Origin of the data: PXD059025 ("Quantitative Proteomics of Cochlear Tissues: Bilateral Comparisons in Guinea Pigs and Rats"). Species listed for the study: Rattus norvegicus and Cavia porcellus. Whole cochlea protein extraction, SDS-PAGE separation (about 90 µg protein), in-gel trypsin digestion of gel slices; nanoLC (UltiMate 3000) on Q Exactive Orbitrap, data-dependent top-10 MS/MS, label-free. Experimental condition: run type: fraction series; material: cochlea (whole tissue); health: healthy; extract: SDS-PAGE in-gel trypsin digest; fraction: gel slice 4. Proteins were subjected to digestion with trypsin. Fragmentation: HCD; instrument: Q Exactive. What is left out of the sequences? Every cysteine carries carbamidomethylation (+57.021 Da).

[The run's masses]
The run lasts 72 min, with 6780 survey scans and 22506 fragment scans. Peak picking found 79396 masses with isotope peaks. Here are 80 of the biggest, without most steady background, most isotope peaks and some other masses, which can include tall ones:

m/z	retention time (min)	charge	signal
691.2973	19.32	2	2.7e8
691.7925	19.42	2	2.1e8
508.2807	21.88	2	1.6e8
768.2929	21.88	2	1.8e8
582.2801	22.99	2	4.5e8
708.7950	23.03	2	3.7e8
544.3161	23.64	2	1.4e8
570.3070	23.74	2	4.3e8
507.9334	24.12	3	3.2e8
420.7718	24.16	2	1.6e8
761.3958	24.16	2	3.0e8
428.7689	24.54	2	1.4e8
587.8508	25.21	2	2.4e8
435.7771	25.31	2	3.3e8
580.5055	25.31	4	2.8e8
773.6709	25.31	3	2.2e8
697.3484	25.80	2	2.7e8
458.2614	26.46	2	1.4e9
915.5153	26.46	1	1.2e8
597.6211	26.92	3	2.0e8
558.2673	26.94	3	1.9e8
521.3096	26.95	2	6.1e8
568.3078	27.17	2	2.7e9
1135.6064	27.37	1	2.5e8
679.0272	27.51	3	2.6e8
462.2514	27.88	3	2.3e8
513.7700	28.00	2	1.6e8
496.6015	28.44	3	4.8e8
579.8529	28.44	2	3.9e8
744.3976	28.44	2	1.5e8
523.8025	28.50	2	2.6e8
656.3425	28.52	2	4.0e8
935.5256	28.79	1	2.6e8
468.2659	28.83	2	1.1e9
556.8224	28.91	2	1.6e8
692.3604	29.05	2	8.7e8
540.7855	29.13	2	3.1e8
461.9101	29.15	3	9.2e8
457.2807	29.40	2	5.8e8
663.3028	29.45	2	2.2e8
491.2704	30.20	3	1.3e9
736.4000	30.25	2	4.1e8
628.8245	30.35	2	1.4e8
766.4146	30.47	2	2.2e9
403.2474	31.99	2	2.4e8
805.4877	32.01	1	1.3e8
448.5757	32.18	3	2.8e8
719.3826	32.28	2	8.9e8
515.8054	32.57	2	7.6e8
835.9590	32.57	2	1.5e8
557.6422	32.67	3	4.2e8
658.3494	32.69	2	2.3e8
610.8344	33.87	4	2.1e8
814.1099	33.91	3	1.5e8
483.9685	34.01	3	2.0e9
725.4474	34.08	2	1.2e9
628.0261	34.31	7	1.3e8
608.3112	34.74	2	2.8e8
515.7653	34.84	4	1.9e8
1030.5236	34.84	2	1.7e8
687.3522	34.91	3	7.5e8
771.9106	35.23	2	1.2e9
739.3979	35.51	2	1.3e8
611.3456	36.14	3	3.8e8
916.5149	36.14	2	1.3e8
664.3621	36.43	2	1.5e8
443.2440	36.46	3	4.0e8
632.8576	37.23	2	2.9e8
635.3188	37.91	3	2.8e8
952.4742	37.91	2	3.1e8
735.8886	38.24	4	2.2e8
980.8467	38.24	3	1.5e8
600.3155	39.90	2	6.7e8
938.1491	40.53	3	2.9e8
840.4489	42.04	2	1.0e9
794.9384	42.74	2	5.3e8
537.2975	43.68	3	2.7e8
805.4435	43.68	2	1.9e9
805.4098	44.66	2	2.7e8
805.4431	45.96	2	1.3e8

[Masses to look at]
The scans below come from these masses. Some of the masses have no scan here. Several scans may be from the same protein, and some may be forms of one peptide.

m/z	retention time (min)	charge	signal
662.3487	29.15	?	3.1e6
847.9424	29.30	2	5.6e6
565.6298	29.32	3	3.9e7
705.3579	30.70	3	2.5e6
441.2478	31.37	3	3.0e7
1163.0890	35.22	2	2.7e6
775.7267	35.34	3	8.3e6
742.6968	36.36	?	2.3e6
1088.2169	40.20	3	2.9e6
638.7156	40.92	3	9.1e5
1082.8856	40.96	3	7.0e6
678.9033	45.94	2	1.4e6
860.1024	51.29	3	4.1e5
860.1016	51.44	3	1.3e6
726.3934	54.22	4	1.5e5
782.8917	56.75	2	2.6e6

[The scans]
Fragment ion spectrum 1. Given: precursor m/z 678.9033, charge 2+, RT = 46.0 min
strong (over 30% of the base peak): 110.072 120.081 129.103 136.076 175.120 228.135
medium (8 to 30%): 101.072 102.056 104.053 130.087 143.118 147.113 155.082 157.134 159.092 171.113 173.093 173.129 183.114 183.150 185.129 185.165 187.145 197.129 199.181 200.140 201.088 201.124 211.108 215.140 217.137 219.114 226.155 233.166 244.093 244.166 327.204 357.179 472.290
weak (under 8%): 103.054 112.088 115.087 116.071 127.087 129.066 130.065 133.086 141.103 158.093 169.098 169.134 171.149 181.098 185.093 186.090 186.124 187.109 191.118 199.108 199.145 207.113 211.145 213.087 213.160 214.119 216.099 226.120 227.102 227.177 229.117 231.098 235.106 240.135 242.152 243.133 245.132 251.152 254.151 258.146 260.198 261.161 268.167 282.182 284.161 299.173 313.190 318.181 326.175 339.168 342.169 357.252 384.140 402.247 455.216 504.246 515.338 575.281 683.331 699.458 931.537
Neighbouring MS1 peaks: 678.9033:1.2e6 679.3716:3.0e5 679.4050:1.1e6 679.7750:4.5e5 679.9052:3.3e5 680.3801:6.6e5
Annotation: 147.113 [y1 +K]; 244.166 [y2 +P]; 357.252 [y3 +L]; 931.537 [y8]; 228.135 [b2 +LN]; 327.204 [b3 +V]; 129.103 [y1-H2O]; 130.087 [y1-NH3]; 226.155 [y2-H2O]; 211.108 [b2-NH3]; 200.140 [a2]; 313.190 [int NVV]; 318.181 [int VAF]; 339.168 [int LNE-H2O]; 357.179 [int LNE]; 504.246 [int FLNE]; 102.056 [imm(E)]; 120.081 [imm(F)]
Putative peptide: LNVVAFLNELPK 99%
Protein: Nuclear RNA export factor 1 (Nxf1, O88984, Rattus norvegicus)

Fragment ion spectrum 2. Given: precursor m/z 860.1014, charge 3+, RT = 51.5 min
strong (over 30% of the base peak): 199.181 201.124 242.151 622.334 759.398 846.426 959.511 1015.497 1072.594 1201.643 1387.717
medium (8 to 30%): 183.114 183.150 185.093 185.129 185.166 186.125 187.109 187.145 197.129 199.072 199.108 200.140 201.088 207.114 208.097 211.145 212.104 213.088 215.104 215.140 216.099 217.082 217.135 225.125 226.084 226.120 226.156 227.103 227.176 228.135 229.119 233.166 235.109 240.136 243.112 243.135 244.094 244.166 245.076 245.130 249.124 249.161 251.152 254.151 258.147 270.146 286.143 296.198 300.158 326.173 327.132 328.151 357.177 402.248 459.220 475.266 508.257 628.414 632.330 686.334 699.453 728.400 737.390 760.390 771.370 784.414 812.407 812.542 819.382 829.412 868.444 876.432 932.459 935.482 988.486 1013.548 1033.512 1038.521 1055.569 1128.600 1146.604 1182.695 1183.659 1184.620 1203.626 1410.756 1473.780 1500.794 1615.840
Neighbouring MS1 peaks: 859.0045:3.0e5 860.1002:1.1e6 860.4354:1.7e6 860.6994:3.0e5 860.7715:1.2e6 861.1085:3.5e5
Annotation: 475.266 [y4]; 622.334 [y5 +F]; 759.398 [y6 +H]; 846.426 [y7 +S]; 959.511 [y8 +L]; 1072.594 [y9 +L]; 1201.643 [y10 +E]; 1387.717 [y11 +W]; 1500.794 [y12 +L]; 242.151 [b2 +LQ]; 357.177 [b3 +D]; 1055.569 [y9-NH3]; 1184.620 [y10-NH3]; 225.125 [b2-NH3]
Putative peptide: LQDTFSSGQNLWELLSHFAQTR 99%
Protein: ASPSCR1 tether for SLC2A4, UBX domain containing (ASPSCR1, H0VS36)

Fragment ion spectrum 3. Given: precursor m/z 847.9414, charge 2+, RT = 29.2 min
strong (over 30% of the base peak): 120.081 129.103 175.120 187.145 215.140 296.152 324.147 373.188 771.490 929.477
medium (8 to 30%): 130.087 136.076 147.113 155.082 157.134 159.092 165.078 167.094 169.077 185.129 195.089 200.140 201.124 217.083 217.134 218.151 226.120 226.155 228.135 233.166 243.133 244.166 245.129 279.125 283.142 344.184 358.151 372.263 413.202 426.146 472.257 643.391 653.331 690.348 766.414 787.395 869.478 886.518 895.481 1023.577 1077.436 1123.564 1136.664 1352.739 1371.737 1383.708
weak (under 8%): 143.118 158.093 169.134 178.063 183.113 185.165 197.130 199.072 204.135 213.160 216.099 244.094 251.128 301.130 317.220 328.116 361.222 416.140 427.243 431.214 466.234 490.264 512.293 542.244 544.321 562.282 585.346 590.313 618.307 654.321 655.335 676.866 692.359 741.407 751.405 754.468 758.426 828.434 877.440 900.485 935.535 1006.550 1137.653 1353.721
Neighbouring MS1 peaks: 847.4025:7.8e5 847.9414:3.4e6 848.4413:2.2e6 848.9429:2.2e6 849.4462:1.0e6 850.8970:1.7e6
Annotation: 147.113 [y1 +K]; 244.166 [y2 +P]; 372.263 [y3 +K]; 787.395 [y7]; 900.485 [y8 +I]; 1371.737 [y12]; 324.147 [b2 +HW]; 129.103 [y1-H2O]; 130.087 [y1-NH3]; 226.155 [y2-H2O]; 655.335 [y6-H2O]; 1353.721 [y12-H2O]; 296.152 [a2]; 373.188 [int PFQ]; 416.140 [int NEGD]; 472.257 [int PFQV]; 585.346 [int PFQVI]; 120.081 [imm(F)]; 159.092 [imm(W)]
Putative peptide: HWPFQVINEGDKPK 90%
Protein: Heat shock protein family A (Hsp70) member 1B (LOC100729464, H0WBX1)

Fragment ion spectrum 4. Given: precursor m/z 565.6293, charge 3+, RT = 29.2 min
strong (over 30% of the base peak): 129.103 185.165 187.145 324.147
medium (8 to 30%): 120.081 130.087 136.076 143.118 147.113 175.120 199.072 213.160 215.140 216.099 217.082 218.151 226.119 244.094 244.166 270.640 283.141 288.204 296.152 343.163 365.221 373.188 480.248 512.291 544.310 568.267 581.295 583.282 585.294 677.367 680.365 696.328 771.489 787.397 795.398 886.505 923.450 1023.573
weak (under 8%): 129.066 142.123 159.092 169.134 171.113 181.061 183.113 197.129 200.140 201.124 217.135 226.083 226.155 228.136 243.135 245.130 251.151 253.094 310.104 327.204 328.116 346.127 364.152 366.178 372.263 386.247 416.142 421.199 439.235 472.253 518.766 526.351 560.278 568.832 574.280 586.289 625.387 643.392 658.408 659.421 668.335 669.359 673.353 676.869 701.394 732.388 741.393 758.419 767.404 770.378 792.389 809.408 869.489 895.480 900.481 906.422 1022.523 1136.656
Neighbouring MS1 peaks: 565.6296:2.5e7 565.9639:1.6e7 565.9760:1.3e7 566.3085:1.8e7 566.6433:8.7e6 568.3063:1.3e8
Same neutral mass as scan 3, in a different charge state and at about the same time. Recurring here: scan 3's b2, y1, y2, y3, y7 and y8.
Annotation: 147.113 [y1 +K]; 244.166 [y2 +P]; 372.263 [y3 +K]; 544.310 [y5 +GD]; 673.353 [y6 +E]; 787.397 [y7 +N]; 900.481 [y8 +I]; 324.147 [b2 +HW]; 421.199 [b3 +P]; 568.267 [b4 +F]; 696.328 [b5 +Q]; 795.398 [b6 +V]; 1022.523 [b8 +IN]; 129.103 [y1-H2O]; 130.087 [y1-NH3]; 226.155 [y2-H2O]; 677.367 [y12-H2O++]; 296.152 [a2]; 668.335 [a5]; 767.404 [a6]; 327.204 [int VIN]; 373.188 [int PFQ]; 416.142 [int NEGD]; 472.253 [int PFQV]; 120.081 [imm(F)]; 159.092 [imm(W)]
Putative peptide: HWPFQVINEGDKPK 99%
Protein: Heat shock protein family A (Hsp70) member 1B (LOC100729464, H0WBX1)

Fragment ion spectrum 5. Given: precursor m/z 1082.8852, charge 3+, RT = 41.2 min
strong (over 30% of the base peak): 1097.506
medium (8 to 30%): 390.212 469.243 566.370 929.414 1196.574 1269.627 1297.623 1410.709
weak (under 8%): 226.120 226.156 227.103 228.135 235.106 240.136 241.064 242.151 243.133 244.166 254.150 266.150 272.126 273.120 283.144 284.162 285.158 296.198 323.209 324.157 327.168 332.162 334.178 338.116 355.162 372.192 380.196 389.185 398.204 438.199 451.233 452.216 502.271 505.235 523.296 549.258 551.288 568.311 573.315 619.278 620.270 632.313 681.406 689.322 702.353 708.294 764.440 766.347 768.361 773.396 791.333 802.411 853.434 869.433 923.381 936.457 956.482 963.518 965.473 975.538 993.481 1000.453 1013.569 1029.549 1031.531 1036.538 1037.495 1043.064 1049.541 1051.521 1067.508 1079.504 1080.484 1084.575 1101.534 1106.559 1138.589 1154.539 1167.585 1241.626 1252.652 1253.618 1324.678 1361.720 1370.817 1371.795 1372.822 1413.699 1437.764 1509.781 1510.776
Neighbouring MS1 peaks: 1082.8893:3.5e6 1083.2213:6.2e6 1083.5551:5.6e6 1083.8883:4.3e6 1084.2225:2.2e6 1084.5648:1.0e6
Annotation: 390.212 [y3 +SQR]; 505.235 [y4 +D]; 619.278 [y5 +N]; 766.347 [y6 +F]; 929.414 [y7 +Y]; 1000.453 [y8 +A]; 1097.506 [y9 +P]; 549.258 [y9++]; 1196.574 [y10 +V]; 1297.623 [y11 +T]; 1410.709 [y12 +I]; 1509.781 [y13 +V]; 389.185 [b3 +MKE]; 502.271 [b4 +I]; 573.315 [b5 +A]; 702.353 [b6 +E]; 773.396 [b7 +A]; 936.457 [b8 +Y]; 1049.541 [b9 +L]; 1106.559 [b10 +G]; 1269.627 [b11 +Y]; 869.433 [b16++]; 1079.504 [y9-H2O]; 1080.484 [y9-NH3]; 1031.531 [b9-H2O]; 1241.626 [a11]; 235.106 [int AY]; 243.133 [int EI]; 266.150 [int PVS-H2O]; 272.126 [int AEA]; 273.120 [int SNA]; 284.162 [int PVS]; 285.158 [int NAV]; 332.162 [int PAY]; 334.178 [int YLG]; 372.192 [int VSNA]; 398.204 [int PVSN]; 469.243 [int PVSNA]; 568.311 [int PVSNAV]; 1510.776 [y13 isotope]
Putative peptide: MKEIAEAYLGYPVSNAVITVPAYFNDSQR 99%
Protein: Heat shock protein family A (Hsp70) member 1B (LOC100729464, H0WBX1)

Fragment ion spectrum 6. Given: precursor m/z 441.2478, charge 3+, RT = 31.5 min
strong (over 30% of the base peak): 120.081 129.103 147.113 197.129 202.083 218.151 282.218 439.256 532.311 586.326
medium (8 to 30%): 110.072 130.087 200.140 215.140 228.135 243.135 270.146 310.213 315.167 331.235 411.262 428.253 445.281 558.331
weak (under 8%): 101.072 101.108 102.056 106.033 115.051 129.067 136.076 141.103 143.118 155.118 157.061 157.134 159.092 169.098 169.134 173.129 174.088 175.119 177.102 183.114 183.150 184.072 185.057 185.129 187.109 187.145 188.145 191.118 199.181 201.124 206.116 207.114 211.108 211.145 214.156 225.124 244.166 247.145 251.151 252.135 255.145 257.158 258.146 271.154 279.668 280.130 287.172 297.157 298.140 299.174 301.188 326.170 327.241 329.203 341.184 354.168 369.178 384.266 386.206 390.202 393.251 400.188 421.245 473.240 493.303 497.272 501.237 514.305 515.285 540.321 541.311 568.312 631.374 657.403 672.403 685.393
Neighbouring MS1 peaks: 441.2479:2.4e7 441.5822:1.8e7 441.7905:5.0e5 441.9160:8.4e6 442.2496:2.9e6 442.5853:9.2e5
Annotation: 147.113 [y1 +K]; 201.124 [b2 +SL]; 315.167 [b3 +N]; 428.253 [b4 +L]; 515.285 [b5 +S]; 129.103 [y1-H2O]; 130.087 [y1-NH3]; 183.114 [b2-H2O]; 297.157 [b3-H2O]; 298.140 [b3-NH3]; 497.272 [b5-H2O]; 173.129 [a2]; 287.172 [a3]; 101.108 [imm(K)]; 136.076 [imm(Y)]
Putative peptide: SLNLSNNRLYK 50%; alternatively LSEKRM(+15.99)TEIAK 5%; alternatively anything else 45%
The fragments do not clearly separate these candidates.
Protein: Nuclear RNA export factor 1 (Nxf1, O88984, Rattus norvegicus), if the peptide is right

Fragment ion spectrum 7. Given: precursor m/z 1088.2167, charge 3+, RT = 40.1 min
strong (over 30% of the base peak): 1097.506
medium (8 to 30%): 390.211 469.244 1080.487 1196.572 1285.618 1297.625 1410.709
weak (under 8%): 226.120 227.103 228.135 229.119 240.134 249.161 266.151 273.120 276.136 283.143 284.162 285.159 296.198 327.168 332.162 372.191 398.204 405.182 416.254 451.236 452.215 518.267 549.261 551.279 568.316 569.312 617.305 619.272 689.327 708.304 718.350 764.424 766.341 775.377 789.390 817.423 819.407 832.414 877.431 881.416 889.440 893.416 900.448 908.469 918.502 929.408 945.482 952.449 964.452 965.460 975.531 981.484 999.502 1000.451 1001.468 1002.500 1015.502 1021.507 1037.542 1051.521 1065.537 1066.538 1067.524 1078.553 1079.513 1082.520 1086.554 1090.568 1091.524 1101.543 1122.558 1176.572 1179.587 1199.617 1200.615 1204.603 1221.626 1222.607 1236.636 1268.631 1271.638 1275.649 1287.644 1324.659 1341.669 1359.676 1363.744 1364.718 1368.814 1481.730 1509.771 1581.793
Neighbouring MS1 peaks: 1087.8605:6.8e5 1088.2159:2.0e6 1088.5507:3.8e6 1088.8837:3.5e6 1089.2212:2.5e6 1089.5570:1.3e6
Against scan 5, the neutral mass is about 15.99 Da heavier. The peaks in common include scan 5's y7, y8, y9, y9++, y10, y11, y12 and y13. Shifted by that mass: that scan's b3 to 405.182, b4 to 518.267, b6 to 718.350, b7 to 789.390, b8 to 952.449.
Annotation: 390.211 [y3 +SQR]; 619.272 [y5 +ND]; 766.341 [y6 +F]; 929.408 [y7 +Y]; 1000.451 [y8 +A]; 1097.506 [y9 +P]; 549.261 [y9++]; 1196.572 [y10 +V]; 1297.625 [y11 +T]; 1410.709 [y12 +I]; 1509.771 [y13 +V]; 276.136 [b2 +M(+15.99)K]; 405.182 [b3 +E]; 518.267 [b4 +I]; 718.350 [b6 +AE]; 789.390 [b7 +A]; 952.449 [b8 +Y]; 1065.537 [b9 +L]; 1122.558 [b10 +G]; 1285.618 [b11 +Y]; 1481.730 [b13 +PV]; 877.431 [b16++ +SNA]; 1080.487 [y9-NH3]; 1221.626 [b11-CH4SO]; 1037.542 [a9]; 1082.520 [p-NH3+++]; 266.151 [int PVS-H2O]; 273.120 [int SNA]; 284.162 [int PVS]; 285.159 [int NAV]; 332.162 [int PAY]; 372.191 [int VSNA]; 398.204 [int PVSN]; 469.244 [int PVSNA]; 568.316 [int PVSNAV]; 708.304 [int PAYFND]; 1066.538 [b9 isotope]
Putative peptide: M(+15.99)KEIAEAYLGYPVSNAVITVPAYFNDSQR 99%
Protein: Heat shock protein family A (Hsp70) member 1B (LOC100729464, H0WBX1)

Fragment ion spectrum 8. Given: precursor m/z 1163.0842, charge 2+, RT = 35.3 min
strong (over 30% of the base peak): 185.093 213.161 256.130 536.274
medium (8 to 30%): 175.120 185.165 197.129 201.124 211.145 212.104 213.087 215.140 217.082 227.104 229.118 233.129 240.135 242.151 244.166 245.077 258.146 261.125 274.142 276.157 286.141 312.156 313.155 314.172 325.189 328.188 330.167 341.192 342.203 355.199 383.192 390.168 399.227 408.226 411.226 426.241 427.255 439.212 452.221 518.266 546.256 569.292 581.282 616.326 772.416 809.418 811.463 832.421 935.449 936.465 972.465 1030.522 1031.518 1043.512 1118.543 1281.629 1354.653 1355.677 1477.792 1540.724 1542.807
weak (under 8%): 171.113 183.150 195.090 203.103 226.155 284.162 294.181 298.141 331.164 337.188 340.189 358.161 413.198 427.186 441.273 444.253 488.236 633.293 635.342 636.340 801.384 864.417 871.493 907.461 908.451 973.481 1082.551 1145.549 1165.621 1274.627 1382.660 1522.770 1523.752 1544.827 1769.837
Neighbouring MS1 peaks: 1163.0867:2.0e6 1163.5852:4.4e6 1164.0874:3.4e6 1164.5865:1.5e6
Annotation: 341.192 [y3 +HGK]; 616.326 [y5 +FQ]; 772.416 [y7 +GV]; 871.493 [y8 +V]; 1031.518 [y9 +C]; 1118.543 [y10 +S]; 1281.629 [y11 +Y]; 1382.660 [y12 +T]; 1540.724 [y14 +GT]; 203.103 [b2 +TT]; 274.142 [b3 +A]; 444.253 [b5 +IG]; 452.221 [y4-NH3]; 185.093 [b2-H2O]; 256.130 [b3-H2O]; 426.241 [b5-H2O]; 242.151 [int AIG]; 286.141 [int GID]; 342.203 [int IDL]; 399.227 [int IGID]; 413.198 [int FQH]
Putative peptide: TTAIGIDLGTTYSCVGVFQHGK 99%
Protein: Heat shock protein family A (Hsp70) member 1B (LOC100729464, H0WBX1)
Further peaks fit a co-eluting peptide: LVVDLTDTDPDVAYSSVPYEK [z=2] - 213.161 [b2]; 276.157 [y2]; 536.274 [y4]; 635.342 [y5]; 1043.512 [y9]; 1354.653 [y12]

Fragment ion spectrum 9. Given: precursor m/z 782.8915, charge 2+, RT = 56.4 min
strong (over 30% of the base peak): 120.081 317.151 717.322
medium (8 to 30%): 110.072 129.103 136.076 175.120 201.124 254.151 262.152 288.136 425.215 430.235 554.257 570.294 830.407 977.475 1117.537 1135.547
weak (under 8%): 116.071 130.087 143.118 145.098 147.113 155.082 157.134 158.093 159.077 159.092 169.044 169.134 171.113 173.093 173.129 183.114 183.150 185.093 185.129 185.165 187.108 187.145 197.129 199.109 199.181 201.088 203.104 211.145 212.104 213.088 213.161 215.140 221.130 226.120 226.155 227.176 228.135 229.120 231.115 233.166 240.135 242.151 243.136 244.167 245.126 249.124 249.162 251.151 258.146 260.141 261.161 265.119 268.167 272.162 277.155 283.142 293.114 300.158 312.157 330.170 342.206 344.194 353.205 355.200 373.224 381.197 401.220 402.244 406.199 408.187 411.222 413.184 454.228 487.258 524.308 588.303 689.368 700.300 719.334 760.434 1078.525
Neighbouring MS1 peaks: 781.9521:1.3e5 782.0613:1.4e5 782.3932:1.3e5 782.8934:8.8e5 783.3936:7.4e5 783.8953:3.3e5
Annotation: 147.113 [y1 +K]; 1078.525 [y10]; 1135.547 [y11 +G]; 317.151 [b4]; 430.235 [b5 +L]; 487.258 [b6 +G]; 129.103 [y1-H2O]; 130.087 [y1-NH3]; 1117.537 [y11-H2O]
Putative peptide: GGTTLGPGASKTCETK 90%
Protein: RAN binding protein 3-like (Ranbp3l, A0A8I5YCF1, Rattus norvegicus)

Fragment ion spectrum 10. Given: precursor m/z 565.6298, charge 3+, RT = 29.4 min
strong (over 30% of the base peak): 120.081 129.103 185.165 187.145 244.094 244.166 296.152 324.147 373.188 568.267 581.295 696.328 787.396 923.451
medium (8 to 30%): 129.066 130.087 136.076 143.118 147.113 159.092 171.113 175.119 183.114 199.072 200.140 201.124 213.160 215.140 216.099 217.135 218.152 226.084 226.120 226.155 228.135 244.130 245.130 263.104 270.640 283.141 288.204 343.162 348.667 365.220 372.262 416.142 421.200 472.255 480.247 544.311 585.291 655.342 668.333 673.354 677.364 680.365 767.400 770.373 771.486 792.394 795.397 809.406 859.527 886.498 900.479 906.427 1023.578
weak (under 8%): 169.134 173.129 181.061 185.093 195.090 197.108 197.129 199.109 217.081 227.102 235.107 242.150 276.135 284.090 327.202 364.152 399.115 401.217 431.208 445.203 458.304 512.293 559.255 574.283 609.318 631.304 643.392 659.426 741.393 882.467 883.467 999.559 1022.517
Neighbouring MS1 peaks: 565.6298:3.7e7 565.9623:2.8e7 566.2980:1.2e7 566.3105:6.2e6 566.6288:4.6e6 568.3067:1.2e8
Same neutral mass as scan 3, at another charge and at about the same time. Shared peaks include scan 3's b2, y1, y2, y3, y7 and y8.
Annotation: 147.113 [y1 +K]; 244.166 [y2 +P]; 372.262 [y3 +K]; 544.311 [y5 +GD]; 673.354 [y6 +E]; 787.396 [y7 +N]; 900.479 [y8 +I]; 999.559 [y9 +V]; 324.147 [b2 +HW]; 421.200 [b3 +P]; 568.267 [b4 +F]; 696.328 [b5 +Q]; 348.667 [b5++]; 795.397 [b6 +V]; 1022.517 [b8 +IN]; 129.103 [y1-H2O]; 130.087 [y1-NH3]; 226.155 [y2-H2O]; 655.342 [y6-H2O]; 770.373 [y7-NH3]; 882.467 [y8-H2O]; 677.364 [y12-H2O++]; 296.152 [a2]; 668.333 [a5]; 767.400 [a6]; 327.202 [int VIN]; 373.188 [int PFQ]; 416.142 [int NEGD]; 431.208 [int WPF]; 472.255 [int PFQV]; 120.081 [imm(F)]; 159.092 [imm(W)]; 883.467 [y8-H2O isotope]
Putative peptide: HWPFQVINEGDKPK 99%
Protein: Heat shock protein family A (Hsp70) member 1B (LOC100729464, H0WBX1)

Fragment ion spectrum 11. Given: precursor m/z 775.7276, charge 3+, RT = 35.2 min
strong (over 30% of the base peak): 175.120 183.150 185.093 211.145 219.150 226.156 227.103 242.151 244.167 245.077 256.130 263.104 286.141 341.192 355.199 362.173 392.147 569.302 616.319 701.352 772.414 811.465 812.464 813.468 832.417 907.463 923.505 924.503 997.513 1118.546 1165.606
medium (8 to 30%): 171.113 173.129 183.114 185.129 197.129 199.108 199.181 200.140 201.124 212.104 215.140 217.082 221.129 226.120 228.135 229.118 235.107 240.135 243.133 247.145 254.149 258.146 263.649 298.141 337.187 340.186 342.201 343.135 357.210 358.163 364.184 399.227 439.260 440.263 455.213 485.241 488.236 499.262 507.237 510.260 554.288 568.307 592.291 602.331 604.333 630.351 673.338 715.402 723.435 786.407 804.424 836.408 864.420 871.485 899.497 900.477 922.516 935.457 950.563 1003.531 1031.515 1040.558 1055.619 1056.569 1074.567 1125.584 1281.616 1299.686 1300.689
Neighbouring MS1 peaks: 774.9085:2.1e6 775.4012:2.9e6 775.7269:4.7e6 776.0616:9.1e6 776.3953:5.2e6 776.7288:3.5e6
The same neutral mass as scan 8, at another charge and at about the same time. Shared peaks include that scan's y3, y5, y7, y8, y9, y10 and y11.
Annotation: 341.192 [y3 +HGK]; 616.319 [y5 +FQ]; 715.402 [y6 +V]; 772.414 [y7 +G]; 871.485 [y8 +V]; 1031.515 [y9 +C]; 1118.546 [y10 +S]; 1281.616 [y11 +Y]; 185.093 [b2-H2O]; 256.130 [b3-H2O]
Putative peptide: TTAIGIDLGTTYSCVGVFQHGK 90%
Protein: Heat shock protein family A (Hsp70) member 1B (LOC100729464, H0WBX1)

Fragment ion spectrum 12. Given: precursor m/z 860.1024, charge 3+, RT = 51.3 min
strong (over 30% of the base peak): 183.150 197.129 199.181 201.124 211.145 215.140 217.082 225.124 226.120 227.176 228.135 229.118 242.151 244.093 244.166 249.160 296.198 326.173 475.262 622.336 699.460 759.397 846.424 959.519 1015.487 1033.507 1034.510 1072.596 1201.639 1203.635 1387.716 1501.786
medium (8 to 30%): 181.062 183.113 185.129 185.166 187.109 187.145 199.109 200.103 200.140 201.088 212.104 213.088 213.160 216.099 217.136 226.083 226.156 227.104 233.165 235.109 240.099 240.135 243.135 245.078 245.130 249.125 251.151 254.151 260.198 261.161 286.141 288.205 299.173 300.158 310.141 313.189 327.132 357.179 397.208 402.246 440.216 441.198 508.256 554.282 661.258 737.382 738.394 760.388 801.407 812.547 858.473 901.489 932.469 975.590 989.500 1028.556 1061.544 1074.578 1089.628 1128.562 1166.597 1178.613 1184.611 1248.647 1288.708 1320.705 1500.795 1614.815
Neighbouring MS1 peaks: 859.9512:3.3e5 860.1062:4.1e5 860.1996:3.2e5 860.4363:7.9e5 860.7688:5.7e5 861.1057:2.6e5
The same precursor as scan 2 and at about the same time. Recurring here: that scan's y5, y6, y7, y8, y9, y10, y11 and y12.
Annotation: 475.262 [y4]; 622.336 [y5 +F]; 759.397 [y6 +H]; 846.424 [y7 +S]; 959.519 [y8 +L]; 1072.596 [y9 +L]; 1201.639 [y10 +E]; 1387.716 [y11 +W]; 1500.795 [y12 +L]; 242.151 [b2 +LQ]; 357.179 [b3 +D]; 1184.611 [y10-NH3]; 225.124 [b2-NH3]; 440.216 [b4-H2O]; 441.198 [b4-NH3]; 1501.786 [y12 isotope]
Putative peptide: LQDTFSSGQNLWELLSHFAQTR 99%
Protein: ASPSCR1 tether for SLC2A4, UBX domain containing (ASPSCR1, H0VS36)

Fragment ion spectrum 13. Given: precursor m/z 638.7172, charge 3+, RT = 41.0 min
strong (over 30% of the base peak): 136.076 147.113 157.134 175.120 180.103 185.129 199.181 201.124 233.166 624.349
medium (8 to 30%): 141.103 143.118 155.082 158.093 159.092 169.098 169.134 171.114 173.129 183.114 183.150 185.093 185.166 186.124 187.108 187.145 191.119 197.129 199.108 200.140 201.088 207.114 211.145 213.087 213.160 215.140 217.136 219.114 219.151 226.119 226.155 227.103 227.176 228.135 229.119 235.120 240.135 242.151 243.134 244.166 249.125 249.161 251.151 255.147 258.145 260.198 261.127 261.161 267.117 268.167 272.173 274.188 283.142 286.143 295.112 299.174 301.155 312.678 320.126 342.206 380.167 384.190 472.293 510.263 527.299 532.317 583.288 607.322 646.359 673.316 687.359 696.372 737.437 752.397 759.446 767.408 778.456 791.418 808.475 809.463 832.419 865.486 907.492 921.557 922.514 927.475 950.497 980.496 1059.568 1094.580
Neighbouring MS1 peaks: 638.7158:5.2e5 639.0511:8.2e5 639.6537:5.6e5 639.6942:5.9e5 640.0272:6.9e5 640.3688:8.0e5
Annotation: 175.120 [y1 +R]; 272.173 [y2 +P]; 527.299 [y5 +PAS]; 624.349 [y6 +P]; 312.678 [y6++]; 737.437 [y7 +L]; 808.475 [y8 +A]; 921.557 [y9 +L]; 185.129 [b2 +AL]; 696.372 [b8]; 767.408 [b9 +A]; 158.093 [y1-NH3]; 255.147 [y2-NH3]; 207.114 [y4-NH3++]; 607.322 [y6-NH3]; 157.134 [a2]; 242.151 [int GAL]; 384.190 [int PSAQ]
Putative peptide: ALPSAQAGALLLALPPASPR 99%
Protein: Immunity related GTPase Q (IRGQ, A0A286XLE9)

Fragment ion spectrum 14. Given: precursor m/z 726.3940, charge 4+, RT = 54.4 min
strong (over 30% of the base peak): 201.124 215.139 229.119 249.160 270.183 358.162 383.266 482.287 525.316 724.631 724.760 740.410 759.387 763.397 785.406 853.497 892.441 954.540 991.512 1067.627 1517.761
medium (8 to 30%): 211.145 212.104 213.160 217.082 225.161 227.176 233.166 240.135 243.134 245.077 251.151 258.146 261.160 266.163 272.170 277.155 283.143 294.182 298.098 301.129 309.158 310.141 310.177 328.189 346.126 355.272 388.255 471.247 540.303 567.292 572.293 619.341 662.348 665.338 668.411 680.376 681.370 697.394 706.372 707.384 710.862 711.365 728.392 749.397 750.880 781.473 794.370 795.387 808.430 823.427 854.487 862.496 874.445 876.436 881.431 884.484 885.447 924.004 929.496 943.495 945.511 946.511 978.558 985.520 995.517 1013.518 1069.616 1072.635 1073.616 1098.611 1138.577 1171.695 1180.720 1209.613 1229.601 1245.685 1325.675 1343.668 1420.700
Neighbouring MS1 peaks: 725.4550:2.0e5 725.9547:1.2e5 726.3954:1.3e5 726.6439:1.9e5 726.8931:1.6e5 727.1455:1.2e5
Annotation: 272.170 [y2 +PR]; 572.293 [y4 +YH]; 728.392 [y6 +GV]; 785.406 [y7 +G]; 884.484 [y8 +V]; 985.520 [y9 +T]; 1098.611 [y10 +L]; 1245.685 [y11 +F]; 924.004 [y16++]; 665.338 [b6]; 794.370 [b7 +E]; 711.365 [y6-NH3]; 876.436 [b8-NH3]
Putative peptide: AHQNTLEVYPPFLFFLTVGGVYHPR 90%
Protein: Glutathione S-transferase 3, mitochondrial (MGST3, H0VT51)
Further peaks fit a co-eluting peptide: GLVLITLSQHLQK [z=2] - 270.183 [b3]; 383.266 [b4]; 388.255 [y3]; 525.316 [y4]; 740.410 [y6]; 954.540 [y8]; 1067.627 [y9]

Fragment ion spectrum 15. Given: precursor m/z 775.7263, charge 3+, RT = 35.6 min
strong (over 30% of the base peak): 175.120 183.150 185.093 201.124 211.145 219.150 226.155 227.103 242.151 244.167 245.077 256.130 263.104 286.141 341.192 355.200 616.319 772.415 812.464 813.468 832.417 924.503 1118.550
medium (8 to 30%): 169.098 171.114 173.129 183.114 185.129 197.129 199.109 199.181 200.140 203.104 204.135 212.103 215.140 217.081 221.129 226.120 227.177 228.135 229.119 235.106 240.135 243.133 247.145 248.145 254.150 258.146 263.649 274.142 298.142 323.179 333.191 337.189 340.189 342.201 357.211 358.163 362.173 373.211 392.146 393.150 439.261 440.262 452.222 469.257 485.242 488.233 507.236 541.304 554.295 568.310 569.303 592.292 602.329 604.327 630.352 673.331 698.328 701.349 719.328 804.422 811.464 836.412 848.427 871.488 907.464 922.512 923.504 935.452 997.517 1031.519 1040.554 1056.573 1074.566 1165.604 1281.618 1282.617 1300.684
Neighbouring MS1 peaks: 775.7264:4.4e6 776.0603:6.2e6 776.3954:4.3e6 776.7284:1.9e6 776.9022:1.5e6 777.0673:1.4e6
Same neutral mass as scan 8, in a different charge state and at about the same time. Recurring here: that scan's b3, y3, y5, y7, y8, y9, y10 and y11.
Annotation: 204.135 [y2 +GK]; 341.192 [y3 +H]; 469.257 [y4 +Q]; 616.319 [y5 +F]; 772.415 [y7 +GV]; 871.488 [y8 +V]; 1031.519 [y9 +C]; 1118.550 [y10 +S]; 1281.618 [y11 +Y]; 203.104 [b2 +TT]; 274.142 [b3 +A]; 452.222 [y4-NH3]; 185.093 [b2-H2O]; 256.130 [b3-H2O]; 1282.617 [y11 isotope]
Putative peptide: TTAIGIDLGTTYSCVGVFQHGK 99%
Protein: Heat shock protein family A (Hsp70) member 1B (LOC100729464, H0WBX1)

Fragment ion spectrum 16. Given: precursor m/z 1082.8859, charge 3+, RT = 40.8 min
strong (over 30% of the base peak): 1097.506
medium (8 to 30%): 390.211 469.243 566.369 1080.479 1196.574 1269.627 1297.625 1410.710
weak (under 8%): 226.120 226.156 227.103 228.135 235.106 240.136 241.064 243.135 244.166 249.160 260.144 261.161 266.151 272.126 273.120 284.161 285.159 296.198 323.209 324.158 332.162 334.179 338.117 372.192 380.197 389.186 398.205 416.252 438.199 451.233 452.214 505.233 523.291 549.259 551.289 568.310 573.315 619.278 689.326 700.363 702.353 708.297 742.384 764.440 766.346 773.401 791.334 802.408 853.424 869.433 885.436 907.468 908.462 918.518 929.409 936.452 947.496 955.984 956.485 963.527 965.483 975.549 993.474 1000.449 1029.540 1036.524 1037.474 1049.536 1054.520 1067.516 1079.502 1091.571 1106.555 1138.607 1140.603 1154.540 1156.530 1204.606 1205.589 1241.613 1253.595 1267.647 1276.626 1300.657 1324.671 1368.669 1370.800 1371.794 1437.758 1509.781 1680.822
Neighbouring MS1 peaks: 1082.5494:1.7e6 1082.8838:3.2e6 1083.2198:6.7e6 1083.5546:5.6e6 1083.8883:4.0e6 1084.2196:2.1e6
Same precursor as scan 5 and at about the same time. Recurring here: scan 5's y7, y8, y9, y9++, y10, y11, y12 and y13.
Annotation: 390.211 [y3 +SQR]; 505.233 [y4 +D]; 619.278 [y5 +N]; 766.346 [y6 +F]; 929.409 [y7 +Y]; 1000.449 [y8 +A]; 1097.506 [y9 +P]; 549.259 [y9++]; 1196.574 [y10 +V]; 1297.625 [y11 +T]; 1410.710 [y12 +I]; 1509.781 [y13 +V]; 260.144 [b2 +MK]; 389.186 [b3 +E]; 573.315 [b5 +IA]; 702.353 [b6 +E]; 773.401 [b7 +A]; 936.452 [b8 +Y]; 1049.536 [b9 +L]; 1106.555 [b10 +G]; 1269.627 [b11 +Y]; 869.433 [b16++]; 1079.502 [y9-H2O]; 1080.479 [y9-NH3]; 908.462 [a8]; 243.135 [int EI]; 266.151 [int PVS-H2O]; 272.126 [int AEA]; 273.120 [int SNA]; 284.161 [int PVS]; 285.159 [int NAV]; 332.162 [int PAY]; 334.179 [int YLG]; 372.192 [int VSNA]; 398.205 [int PVSN]; 469.243 [int PVSNA]; 568.310 [int PVSNAV]; 708.297 [int PAYFND]
Putative peptide: MKEIAEAYLGYPVSNAVITVPAYFNDSQR 99%
Protein: Heat shock protein family A (Hsp70) member 1B (LOC100729464, H0WBX1)

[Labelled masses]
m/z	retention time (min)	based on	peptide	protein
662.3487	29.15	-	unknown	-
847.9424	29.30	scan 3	HWPFQVINEGDKPK	Heat shock protein family A (Hsp70) member 1B (H0WBX1)
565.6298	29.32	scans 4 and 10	HWPFQVINEGDKPK	Heat shock protein family A (Hsp70) member 1B (H0WBX1)
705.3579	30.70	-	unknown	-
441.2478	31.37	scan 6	SLNLSNNRLYK (uncertain)	Nxf1, if the peptide is right
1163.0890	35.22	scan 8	TTAIGIDLGTTYSCVGVFQHGK	Heat shock protein family A (Hsp70) member 1B (H0WBX1)
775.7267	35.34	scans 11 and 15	TTAIGIDLGTTYSCVGVFQHGK	Heat shock protein family A (Hsp70) member 1B (H0WBX1)
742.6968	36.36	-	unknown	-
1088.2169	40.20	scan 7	M(+15.99)KEIAEAYLGYPVSNAVITVPAYFNDSQR	Heat shock protein family A (Hsp70) member 1B (H0WBX1)
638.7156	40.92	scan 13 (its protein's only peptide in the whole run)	ALPSAQAGALLLALPPASPR	IRGQ (rests on one peptide)
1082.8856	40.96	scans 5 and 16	MKEIAEAYLGYPVSNAVITVPAYFNDSQR	Heat shock protein family A (Hsp70) member 1B (H0WBX1)
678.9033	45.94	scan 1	LNVVAFLNELPK	Nxf1
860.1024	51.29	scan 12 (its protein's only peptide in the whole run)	LQDTFSSGQNLWELLSHFAQTR	ASPSCR1 (rests on one peptide)
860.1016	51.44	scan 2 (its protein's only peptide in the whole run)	LQDTFSSGQNLWELLSHFAQTR	ASPSCR1 (rests on one peptide)
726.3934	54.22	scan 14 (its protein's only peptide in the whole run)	AHQNTLEVYPPFLFFLTVGGVYHPR	MGST3 (rests on one peptide)
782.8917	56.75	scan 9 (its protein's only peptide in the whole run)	GGTTLGPGASKTCETK	Ranbp3l (rests on one peptide)

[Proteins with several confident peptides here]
- Scans 3, 4, 5, 7, 8, 10, 11, 15 and 16: 3 peptides of Heat shock protein family A (Hsp70) member 1B (LOC100729464, H0WBX1). These scans cover residues 4-25, 89-102 and 127-155 of its 641 residues.